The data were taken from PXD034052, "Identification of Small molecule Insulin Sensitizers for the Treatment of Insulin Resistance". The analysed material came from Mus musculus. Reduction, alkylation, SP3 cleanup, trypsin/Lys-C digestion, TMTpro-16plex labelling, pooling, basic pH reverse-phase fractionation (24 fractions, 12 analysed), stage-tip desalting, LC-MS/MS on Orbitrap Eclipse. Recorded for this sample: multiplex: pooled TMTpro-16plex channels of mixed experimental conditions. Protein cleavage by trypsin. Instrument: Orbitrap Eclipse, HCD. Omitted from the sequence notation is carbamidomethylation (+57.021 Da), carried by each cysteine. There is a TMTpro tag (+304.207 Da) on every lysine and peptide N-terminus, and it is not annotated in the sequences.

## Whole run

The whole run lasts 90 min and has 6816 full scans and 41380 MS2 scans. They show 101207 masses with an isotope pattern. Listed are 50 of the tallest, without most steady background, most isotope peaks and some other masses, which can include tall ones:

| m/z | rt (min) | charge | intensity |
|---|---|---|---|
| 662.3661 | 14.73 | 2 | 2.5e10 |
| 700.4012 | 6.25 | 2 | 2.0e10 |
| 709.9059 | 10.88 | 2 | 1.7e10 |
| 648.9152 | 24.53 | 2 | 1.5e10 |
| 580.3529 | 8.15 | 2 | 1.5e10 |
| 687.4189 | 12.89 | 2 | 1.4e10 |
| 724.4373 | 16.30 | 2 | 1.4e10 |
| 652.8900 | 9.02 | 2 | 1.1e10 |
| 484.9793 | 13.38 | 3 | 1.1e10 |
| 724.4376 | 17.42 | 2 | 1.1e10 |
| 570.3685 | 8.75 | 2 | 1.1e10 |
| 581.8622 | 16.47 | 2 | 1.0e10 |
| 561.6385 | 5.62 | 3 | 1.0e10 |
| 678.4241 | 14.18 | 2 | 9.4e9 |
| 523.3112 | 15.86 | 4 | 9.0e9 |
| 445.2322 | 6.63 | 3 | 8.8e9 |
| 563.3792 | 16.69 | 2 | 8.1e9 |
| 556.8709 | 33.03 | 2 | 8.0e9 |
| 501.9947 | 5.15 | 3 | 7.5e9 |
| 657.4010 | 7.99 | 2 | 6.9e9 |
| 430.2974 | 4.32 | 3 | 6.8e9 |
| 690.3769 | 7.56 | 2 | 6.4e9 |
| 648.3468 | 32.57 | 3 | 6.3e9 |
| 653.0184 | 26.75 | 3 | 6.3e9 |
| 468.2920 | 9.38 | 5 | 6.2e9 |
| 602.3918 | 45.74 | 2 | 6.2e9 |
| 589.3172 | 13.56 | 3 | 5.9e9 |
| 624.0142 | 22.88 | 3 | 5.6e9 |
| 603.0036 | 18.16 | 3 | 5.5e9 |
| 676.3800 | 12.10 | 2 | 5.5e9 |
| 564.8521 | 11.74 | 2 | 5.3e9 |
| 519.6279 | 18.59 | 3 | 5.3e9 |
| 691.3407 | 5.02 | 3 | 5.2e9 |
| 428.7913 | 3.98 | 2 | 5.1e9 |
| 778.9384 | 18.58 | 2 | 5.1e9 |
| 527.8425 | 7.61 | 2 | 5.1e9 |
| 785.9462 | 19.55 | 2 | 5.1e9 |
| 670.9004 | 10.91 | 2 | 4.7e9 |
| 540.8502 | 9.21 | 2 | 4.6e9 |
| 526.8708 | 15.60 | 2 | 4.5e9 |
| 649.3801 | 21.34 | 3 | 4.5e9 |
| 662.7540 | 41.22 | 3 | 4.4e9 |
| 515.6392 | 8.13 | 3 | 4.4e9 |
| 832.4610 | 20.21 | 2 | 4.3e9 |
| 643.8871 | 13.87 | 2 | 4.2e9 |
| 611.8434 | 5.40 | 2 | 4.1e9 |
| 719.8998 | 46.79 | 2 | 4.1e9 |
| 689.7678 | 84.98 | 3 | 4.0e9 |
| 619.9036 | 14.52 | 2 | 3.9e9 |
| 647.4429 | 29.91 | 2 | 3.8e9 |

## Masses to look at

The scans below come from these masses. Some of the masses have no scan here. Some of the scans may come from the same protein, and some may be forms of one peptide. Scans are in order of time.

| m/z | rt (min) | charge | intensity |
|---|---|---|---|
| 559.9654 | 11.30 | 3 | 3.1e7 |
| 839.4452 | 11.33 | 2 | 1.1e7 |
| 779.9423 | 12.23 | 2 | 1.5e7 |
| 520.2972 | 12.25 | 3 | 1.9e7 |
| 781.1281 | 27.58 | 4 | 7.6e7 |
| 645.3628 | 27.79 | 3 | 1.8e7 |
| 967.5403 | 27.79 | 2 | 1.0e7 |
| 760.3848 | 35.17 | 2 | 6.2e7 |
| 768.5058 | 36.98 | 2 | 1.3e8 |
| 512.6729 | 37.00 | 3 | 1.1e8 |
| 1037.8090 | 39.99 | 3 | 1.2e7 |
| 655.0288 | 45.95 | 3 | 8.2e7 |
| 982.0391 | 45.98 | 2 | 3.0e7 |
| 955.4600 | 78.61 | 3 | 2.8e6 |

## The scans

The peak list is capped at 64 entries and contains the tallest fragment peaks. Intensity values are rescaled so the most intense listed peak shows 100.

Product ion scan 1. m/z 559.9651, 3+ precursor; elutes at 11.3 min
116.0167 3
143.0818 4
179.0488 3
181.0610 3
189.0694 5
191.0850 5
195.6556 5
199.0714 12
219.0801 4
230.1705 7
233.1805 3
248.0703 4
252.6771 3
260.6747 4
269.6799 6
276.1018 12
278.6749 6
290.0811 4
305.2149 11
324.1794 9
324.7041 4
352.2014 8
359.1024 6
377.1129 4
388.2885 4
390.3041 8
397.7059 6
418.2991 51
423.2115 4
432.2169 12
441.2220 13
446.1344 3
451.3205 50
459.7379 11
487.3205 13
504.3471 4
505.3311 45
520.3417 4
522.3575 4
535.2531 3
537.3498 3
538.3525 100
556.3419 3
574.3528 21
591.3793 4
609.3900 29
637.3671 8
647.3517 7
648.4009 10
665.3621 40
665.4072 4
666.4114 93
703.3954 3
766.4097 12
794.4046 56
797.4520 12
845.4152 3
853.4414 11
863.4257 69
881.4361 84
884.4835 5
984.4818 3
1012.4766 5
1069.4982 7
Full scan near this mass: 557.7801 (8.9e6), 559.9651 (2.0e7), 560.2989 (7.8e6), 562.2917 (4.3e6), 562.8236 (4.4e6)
Shortlist:
- ISCESMGASK [99%]
Protein: Twisted gastrulation protein homolog 1 (Twsg1, Q9EP52)
Labelled peaks: y1 +K 451.32 | y2 +S 538.35 | y2^2 269.68 | y3 +A 609.39 | y4 +G 666.41 | y5 +M 797.45 | y6 +S 884.48 | b1 +I 418.30 | b2 +S 505.33 | b3 +C 665.36 | b4 +E 794.40 | b5 +S 881.44 | b6 +M 1012.48 | b7 +G 1069.50 | y2-18 520.34 | y2-18^2 260.67 | y3-18 591.38 | y4-18 648.40 | y4-18^2 324.70 | b2-18 487.32 | b3-18 647.35 | b5-18 863.43 | a1 390.30 | a3 637.37 | a4 766.41 | a5 853.44 | a6 984.48 | internal MG 189.07 | internal SM-28 191.09 | internal SM 219.08 | internal SC 248.07 | internal SMG 276.10 | internal CE 290.08 | internal SCE-18 359.10 | internal SCE 377.11 | cleaved tag 305.21

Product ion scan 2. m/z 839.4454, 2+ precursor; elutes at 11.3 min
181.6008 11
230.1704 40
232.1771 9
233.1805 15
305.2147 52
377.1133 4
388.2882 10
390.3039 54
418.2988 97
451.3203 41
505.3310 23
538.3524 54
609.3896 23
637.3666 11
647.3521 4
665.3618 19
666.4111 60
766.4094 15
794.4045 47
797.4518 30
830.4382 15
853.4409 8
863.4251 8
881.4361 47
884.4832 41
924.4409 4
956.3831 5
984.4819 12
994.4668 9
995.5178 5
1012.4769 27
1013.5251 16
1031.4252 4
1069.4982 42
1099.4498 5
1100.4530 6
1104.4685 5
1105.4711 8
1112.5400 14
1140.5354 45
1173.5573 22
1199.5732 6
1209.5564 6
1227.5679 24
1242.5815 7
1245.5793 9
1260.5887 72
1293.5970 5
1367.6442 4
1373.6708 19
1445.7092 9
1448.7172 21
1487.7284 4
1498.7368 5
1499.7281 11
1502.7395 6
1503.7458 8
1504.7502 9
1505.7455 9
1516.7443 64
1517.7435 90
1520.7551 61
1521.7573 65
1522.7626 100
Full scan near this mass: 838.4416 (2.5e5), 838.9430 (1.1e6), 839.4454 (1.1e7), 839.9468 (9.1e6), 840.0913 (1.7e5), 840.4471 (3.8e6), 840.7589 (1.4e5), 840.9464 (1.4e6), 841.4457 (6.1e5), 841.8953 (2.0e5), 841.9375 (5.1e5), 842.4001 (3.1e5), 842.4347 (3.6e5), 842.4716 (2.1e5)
Same neutral mass as scan 1, in a different charge state and at about the same time. The peaks in common include scan 1's b6, b7, y1, y2, y3, y4, y5 and y6.
Shortlist:
- ISCESMGASK [99%]
Protein: Twisted gastrulation protein homolog 1 (Twsg1, Q9EP52)
Labelled peaks: y1 +K 451.32 | y2 +S 538.35 | y3 +A 609.39 | y4 +G 666.41 | y5 +M 797.45 | y6 +S 884.48 | y7 +E 1013.53 | y8 +C 1173.56 | y9 +S 1260.59 | b1 +I 418.30 | b2 +S 505.33 | b3 +C 665.36 | b4 +E 794.40 | b5 +S 881.44 | b6 +M 1012.48 | b7 +G 1069.50 | b8 +A 1140.54 | b9 +S 1227.57 | y7-18 995.52 | y9-18 1242.58 | b3-18 647.35 | b5-18 863.43 | b6-18 994.47 | b9-18 1209.56 | a1 390.30 | a3 637.37 | a4 766.41 | a5 853.44 | a6 984.48 | a8 1112.54 | a9 1199.57 | precursor-18^2 830.44 | internal SCE 377.11 | cleaved tag 305.21

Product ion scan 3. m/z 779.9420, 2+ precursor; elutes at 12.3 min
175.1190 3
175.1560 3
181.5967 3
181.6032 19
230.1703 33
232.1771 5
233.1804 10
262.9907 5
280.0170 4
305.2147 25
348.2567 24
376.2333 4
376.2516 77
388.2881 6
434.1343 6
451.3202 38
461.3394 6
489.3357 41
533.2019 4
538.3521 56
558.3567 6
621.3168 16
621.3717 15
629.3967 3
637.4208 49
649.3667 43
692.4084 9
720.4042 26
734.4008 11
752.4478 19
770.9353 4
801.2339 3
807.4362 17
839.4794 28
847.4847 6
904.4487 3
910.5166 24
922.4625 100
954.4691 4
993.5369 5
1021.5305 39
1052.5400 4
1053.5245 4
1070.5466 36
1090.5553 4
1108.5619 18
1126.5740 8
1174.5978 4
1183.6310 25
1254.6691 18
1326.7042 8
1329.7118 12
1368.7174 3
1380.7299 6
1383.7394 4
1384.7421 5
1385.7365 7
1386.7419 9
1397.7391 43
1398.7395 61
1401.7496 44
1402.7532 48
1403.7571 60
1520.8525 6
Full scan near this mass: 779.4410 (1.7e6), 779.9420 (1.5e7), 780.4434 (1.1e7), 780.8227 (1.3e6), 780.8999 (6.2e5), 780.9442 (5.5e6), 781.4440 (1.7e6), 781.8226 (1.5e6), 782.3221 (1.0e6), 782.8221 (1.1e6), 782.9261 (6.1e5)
Shortlist:
- ALCASDVSK [99%]
Protein: Twisted gastrulation protein homolog 1 (Twsg1, Q9EP52)
Labelled peaks: y1 +K 451.32 | y2 +S 538.35 | y3 +V 637.42 | y4 +D 752.45 | y5 +S 839.48 | y6 +A 910.52 | y7 +C 1070.55 | y8 +L 1183.63 | b1 +A 376.25 | b2 +L 489.34 | b3 +C 649.37 | b4 +A 720.40 | b5 +S 807.44 | b6 +D 922.46 | b7 +V 1021.53 | b8 +S 1108.56 | y7-18 1052.54 | y7-17 1053.52 | b6-18 904.45 | b8-18 1090.56 | a1 348.26 | a2 461.34 | a3 621.37 | a4 692.41 | a7 993.54 | precursor-18^2 770.94 | internal CASD 434.13 | cleaved tag 305.21

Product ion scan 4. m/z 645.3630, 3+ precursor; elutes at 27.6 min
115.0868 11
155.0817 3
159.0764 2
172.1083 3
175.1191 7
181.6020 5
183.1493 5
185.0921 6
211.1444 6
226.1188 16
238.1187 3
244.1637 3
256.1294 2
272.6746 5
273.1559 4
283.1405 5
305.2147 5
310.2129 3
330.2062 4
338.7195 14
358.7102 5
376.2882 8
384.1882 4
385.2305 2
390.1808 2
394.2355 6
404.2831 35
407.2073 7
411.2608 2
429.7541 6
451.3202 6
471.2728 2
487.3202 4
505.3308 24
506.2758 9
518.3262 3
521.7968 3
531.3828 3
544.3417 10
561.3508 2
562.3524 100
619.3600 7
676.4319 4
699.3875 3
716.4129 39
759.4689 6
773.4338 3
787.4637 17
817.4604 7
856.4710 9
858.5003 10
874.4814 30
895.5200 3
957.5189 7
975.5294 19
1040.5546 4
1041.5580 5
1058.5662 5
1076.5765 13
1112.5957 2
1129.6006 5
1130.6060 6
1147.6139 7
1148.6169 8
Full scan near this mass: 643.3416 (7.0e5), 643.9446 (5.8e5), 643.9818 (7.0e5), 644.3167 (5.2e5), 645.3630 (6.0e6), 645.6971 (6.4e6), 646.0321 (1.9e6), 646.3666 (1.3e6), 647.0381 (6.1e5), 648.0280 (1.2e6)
Shortlist:
- VTGPQATTGTPLVTMR [99%]
Protein: Host cell factor 1 (Hcfc1, Q61191)
Labelled peaks: y1 +R 175.12 | y3 +TM 407.21 | y4 +V 506.28 | y5 +L 619.36 | y6 +P 716.41 | y6^2 358.71 | y7 +T 817.46 | y8 +G 874.48 | y9 +T 975.53 | y10 +T 1076.58 | y11 +A 1147.61 | b1 +V 404.28 | b2 +T 505.33 | b3 +G 562.35 | b5 +PQ 787.46 | b6 +A 858.50 | y3-17 390.18 | y6-17 699.39 | y8-18 856.47 | y9-18 957.52 | y10-18 1058.57 | y11-18 1129.60 | b2-18 487.32 | b3-18 544.34 | a1 376.29 | a5 759.47 | internal GP 155.08 | internal TG 159.08 | internal PL-28 183.15 | internal PL 211.14 | internal PQ 226.12 | internal TGP-18 238.12 | internal TGP 256.13 | internal GPQ 283.14 | internal PLV 310.21 | internal TGPQ 384.19 | internal TPLV 411.26 | cleaved tag 305.21 | y11-18 13C 1130.61 | y11 13C 1148.62

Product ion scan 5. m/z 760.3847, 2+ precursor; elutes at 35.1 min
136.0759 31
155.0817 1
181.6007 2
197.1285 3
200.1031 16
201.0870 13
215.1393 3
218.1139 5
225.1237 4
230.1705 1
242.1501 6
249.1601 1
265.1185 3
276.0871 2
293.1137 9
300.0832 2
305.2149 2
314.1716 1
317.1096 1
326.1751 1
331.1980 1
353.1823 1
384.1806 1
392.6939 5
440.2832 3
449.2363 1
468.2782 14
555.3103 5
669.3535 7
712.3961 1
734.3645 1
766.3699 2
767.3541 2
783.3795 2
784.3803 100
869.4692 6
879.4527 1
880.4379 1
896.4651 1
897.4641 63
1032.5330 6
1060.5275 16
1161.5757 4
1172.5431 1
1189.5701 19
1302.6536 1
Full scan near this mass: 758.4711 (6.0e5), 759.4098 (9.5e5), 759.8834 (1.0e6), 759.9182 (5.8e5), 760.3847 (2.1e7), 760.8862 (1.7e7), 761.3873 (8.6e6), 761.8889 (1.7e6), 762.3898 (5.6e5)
Shortlist:
- YSNDLYELQA [99%]
Protein: Host cell factor 1 (Hcfc1, Q61191)
Labelled peaks: y2 +QA 218.11 | y3 +L 331.20 | b1 +Y 468.28 | b2 +S 555.31 | b3 +N 669.35 | b4 +D 784.38 | b5 +L 897.46 | b6 +Y 1060.53 | b7 +E 1189.57 | b8 +L 1302.65 | y2-18 200.10 | y2-17 201.09 | y3-17 314.17 | b4-18 766.37 | b4-17 767.35 | b5-18 879.45 | b5-17 880.44 | b7-17 1172.54 | a1 440.28 | a5 869.47 | a6 1032.53 | a7 1161.58 | internal LQ 242.15 | internal YE-28 265.12 | internal YE 293.11 | internal SND 317.11 | immonium Y 136.08 | cleaved tag 305.21

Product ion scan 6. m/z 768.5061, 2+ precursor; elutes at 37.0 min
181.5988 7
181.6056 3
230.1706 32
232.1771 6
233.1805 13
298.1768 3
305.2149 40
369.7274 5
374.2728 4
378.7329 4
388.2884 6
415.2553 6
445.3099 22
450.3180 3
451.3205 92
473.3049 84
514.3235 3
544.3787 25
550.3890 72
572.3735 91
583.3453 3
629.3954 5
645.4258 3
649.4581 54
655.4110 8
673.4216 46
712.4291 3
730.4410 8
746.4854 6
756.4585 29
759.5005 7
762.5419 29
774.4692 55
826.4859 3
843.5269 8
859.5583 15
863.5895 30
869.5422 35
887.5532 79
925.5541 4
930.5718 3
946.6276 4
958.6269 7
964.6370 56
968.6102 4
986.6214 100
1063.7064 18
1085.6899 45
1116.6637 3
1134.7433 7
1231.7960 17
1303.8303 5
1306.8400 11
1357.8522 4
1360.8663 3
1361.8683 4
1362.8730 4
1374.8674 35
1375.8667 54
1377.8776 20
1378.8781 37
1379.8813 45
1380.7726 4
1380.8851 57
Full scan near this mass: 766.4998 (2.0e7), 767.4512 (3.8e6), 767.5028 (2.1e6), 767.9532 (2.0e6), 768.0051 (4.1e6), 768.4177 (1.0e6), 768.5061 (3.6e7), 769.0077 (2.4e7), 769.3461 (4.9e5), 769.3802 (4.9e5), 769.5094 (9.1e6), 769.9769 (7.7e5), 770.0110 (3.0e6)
Shortlist:
- PAVTTLVVK [99%]
Protein: Host cell factor 1 (Hcfc1, Q61191)
Labelled peaks: y1 +K 451.32 | y2 +V 550.39 | y3 +V 649.46 | y4 +L 762.54 | y5 +T 863.59 | y6 +T 964.64 | y7 +V 1063.71 | y8 +A 1134.74 | b2 +PA 473.30 | b3 +V 572.37 | b4 +T 673.42 | b5 +T 774.47 | b6 +L 887.55 | b7 +V 986.62 | b8 +V 1085.69 | y6-18 946.63 | b4-18 655.41 | b5-18 756.46 | b6-18 869.54 | b7-18 968.61 | a1 374.27 | a2 445.31 | a3 544.38 | a4 645.43 | a6 859.56 | a7 958.63 | precursor-18^2 759.50 | internal VTTL 415.26 | cleaved tag 305.21

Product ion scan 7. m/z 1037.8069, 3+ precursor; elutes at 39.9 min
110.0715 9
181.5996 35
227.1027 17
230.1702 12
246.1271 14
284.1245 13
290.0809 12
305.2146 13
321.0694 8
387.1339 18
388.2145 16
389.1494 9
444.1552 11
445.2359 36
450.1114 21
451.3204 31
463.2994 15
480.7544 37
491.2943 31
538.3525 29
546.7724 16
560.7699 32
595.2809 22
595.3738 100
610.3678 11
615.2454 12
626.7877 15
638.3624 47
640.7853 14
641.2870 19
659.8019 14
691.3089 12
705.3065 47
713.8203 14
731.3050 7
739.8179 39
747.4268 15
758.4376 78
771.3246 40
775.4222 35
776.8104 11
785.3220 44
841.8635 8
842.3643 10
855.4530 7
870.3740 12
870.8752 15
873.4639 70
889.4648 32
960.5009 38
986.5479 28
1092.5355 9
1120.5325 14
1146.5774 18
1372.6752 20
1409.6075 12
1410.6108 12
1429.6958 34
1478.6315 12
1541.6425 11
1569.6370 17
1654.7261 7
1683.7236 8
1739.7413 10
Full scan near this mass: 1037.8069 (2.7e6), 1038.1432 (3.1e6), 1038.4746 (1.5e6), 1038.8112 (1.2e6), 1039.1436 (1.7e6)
Shortlist:
- WFHNACCECIGPECIDYGSK [99%]
Protein: Twisted gastrulation protein homolog 1 (Twsg1, Q9EP52)
Labelled peaks: y1 +K 451.32 | y2 +S 538.35 | y3 +G 595.37 | y4 +Y 758.44 | y5 +D 873.46 | y6 +I 986.55 | y7 +C 1146.58 | y9 +PE 1372.68 | y10 +G 1429.70 | b1 +W 491.29 | b2 +F 638.36 | b3 +H 775.42 | b3^2 388.21 | b4 +N 889.46 | b4^2 445.24 | b5 +A 960.50 | b5^2 480.75 | b6 +C 1120.53 | b6^2 560.77 | b7^2 +C 640.79 | b8 +E 1409.61 | b8^2 705.31 | b9 +C 1569.64 | b9^2 785.32 | b10^2 +I 841.86 | b11 +G 1739.74 | b11^2 870.37 | y5-18 855.45 | b9-17^2 776.81 | a1 463.30 | a2 610.37 | a3 747.43 | a6 1092.54 | a9 1541.64 | internal PE 227.10 | internal GPE 284.12 | internal CE 290.08 | internal CC 321.07 | internal PEC 387.13 | internal CID 389.15 | internal GPEC 444.16 | internal CCE 450.11 | internal PECID 615.25 | immonium H 110.07 | cleaved tag 305.21 | b7^2 13C 641.29 | b10^2 13C 842.36 | b11^2 13C 870.88 | b8 13C 1410.61

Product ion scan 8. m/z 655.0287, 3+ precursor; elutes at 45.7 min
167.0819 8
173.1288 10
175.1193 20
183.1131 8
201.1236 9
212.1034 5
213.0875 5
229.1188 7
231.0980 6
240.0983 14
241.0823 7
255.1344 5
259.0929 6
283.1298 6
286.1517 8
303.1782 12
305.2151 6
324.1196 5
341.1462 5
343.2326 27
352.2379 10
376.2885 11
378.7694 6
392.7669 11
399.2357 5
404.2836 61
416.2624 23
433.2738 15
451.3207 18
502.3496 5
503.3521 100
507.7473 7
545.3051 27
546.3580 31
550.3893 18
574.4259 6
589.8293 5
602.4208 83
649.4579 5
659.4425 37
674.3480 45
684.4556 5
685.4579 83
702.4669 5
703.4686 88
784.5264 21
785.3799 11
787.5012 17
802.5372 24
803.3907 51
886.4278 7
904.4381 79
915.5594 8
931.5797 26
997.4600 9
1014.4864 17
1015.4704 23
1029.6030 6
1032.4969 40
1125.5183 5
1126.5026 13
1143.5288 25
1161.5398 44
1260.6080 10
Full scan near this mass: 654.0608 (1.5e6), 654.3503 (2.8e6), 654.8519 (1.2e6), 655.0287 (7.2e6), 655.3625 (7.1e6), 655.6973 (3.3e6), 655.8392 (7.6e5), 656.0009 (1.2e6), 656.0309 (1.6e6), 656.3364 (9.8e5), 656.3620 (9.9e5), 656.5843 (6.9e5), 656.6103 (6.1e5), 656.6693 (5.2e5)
Shortlist:
- VVVTVEQTEEELQR [99%]
Protein: Serine palmitoyltransferase 1 (Sptlc1, O35704)
Labelled peaks: y1 +R 175.12 | y2 +Q 303.18 | y3 +L 416.26 | y4 +E 545.31 | y5 +E 674.35 | y6 +E 803.39 | y7 +T 904.44 | y8 +Q 1032.50 | y9 +E 1161.54 | y10 +V 1260.61 | b1 +V 404.28 | b2 +V 503.35 | b3 +V 602.42 | b4 +T 703.47 | b5 +V 802.54 | b6 +E 931.58 | y2-17 286.15 | y3-17 399.24 | y6-18 785.38 | y7-18 886.43 | y8-18 1014.49 | y8-17 1015.47 | y8-18^2 507.75 | y9-18 1143.53 | b4-18 685.46 | b5-18 784.53 | a1 376.29 | a3 574.43 | internal VT-28 173.13 | internal VT-18 183.11 | internal VT 201.12 | internal TE-18 213.09 | internal VE 229.12 | internal TE 231.10 | internal EE-18 241.08 | internal EE 259.09 | cleaved tag 305.22

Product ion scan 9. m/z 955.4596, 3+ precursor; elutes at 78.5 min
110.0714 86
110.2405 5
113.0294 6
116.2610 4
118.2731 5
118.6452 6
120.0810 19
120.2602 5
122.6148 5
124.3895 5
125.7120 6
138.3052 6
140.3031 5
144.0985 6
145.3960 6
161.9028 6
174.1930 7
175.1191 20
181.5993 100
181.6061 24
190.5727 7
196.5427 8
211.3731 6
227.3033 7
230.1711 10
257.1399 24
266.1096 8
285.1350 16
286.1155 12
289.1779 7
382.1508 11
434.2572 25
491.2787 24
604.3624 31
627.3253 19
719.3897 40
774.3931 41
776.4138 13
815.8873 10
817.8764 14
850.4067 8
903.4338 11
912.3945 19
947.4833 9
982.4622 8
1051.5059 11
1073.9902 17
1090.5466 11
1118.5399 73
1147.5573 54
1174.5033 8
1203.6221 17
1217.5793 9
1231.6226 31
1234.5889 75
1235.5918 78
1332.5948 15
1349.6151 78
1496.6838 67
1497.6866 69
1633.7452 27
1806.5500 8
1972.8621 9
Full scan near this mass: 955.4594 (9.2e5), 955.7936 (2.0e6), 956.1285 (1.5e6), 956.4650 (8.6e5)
Shortlist:
- EGLN[Deamidated]GGGGGGGIHFDSPFEFGFTFR [99%]
Protein: DnaJ homolog subfamily B member 6 (Dnajb6, O54946)
Labelled peaks: y1 +R 175.12 | y5 627.33 | y6 +F 774.39 | y7 +E 903.43 | y9 +PF 1147.56 | y10 +S 1234.59 | y11 +D 1349.62 | y12 +F 1496.68 | y13 +H 1633.75 | b1 +E 434.26 | b2 +G 491.28 | b3 +L 604.36 | b4 +N[Deamidated] 719.39 | b5 +G 776.41 | b8 +GGG 947.48 | b11 +GGG 1118.54 | b12 +I 1231.62 | b15^2 +HFD 815.89 | y11-17 1332.59 | b16-18^2 850.41 | a11 1090.55 | a12 1203.62 | internal HF-28 257.14 | internal HF 285.14 | immonium H 110.07 | immonium F 120.08 | y10 13C 1235.59 | y12 13C 1497.69

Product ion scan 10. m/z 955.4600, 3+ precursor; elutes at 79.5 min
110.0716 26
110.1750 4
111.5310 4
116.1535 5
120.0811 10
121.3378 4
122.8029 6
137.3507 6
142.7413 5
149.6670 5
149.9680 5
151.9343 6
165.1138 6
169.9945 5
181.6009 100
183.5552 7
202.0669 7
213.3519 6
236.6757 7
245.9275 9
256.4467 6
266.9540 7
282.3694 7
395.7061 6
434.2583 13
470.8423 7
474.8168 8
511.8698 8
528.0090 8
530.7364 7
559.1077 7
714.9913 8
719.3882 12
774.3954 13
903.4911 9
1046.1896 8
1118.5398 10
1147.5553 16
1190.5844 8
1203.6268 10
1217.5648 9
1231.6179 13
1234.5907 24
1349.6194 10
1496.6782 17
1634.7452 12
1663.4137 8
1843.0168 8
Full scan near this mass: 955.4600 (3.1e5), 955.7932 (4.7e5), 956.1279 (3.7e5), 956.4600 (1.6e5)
Same precursor as scan 9. The peaks in common include scan 9's b4, b11, b12, y6, y9, y10, y11 and y12.
Shortlist:
- EGLN[Deamidated]GGGGGGGIHFDSPFEFGFTFR [85%]
- anything else [15%]
Protein: DnaJ homolog subfamily B member 6 (Dnajb6, O54946)
Labelled peaks: y6 774.40 | y9 +PFE 1147.56 | y10 +S 1234.59 | y11 +D 1349.62 | y12 +F 1496.68 | b1 +E 434.26 | b4 +GLN[Deamidated] 719.39 | b11 1118.54 | b12 +I 1231.62 | y10-17 1217.56 | a12 1203.63 | immonium H 110.07 | immonium F 120.08

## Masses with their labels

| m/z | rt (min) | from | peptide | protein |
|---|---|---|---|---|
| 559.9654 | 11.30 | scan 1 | ISCESMGASK | Twsg1 |
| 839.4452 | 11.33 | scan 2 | ISCESMGASK | Twsg1 |
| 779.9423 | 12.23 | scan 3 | ALCASDVSK | Twsg1 |
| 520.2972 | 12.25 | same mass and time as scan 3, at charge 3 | ALCASDVSK | Twsg1 |
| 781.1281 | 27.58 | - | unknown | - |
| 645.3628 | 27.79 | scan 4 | VTGPQATTGTPLVTMR | Hcfc1 |
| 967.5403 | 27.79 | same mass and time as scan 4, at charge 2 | VTGPQATTGTPLVTMR | Hcfc1 |
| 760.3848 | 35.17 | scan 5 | YSNDLYELQA | Hcfc1 |
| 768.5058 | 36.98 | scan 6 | PAVTTLVVK | Hcfc1 |
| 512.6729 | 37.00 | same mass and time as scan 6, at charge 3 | PAVTTLVVK | Hcfc1 |
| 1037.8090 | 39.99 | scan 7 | WFHNACCECIGPECIDYGSK | Twsg1 |
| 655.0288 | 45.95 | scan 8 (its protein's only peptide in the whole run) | VVVTVEQTEEELQR | Sptlc1 (rests on one peptide) |
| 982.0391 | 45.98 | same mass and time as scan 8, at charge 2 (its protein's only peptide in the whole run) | VVVTVEQTEEELQR | Sptlc1 (rests on one peptide) |
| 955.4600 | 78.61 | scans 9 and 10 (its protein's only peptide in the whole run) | EGLN[Deamidated]GGGGGGGIHFDSPFEFGFTFR | Dnajb6 (rests on one peptide) |

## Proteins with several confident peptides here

- Scans 1, 2, 3 and 7: 3 peptides of Twisted gastrulation protein homolog 1 (Twsg1, Q9EP52). These scans cover residues 28-36, 182-191 and 194-213 of its 222 residues.
- Scans 4, 5 and 6: 3 peptides of Host cell factor 1 (Hcfc1, Q61191). These scans cover residues 106-115, 489-504 and 867-875 of its 2045 residues.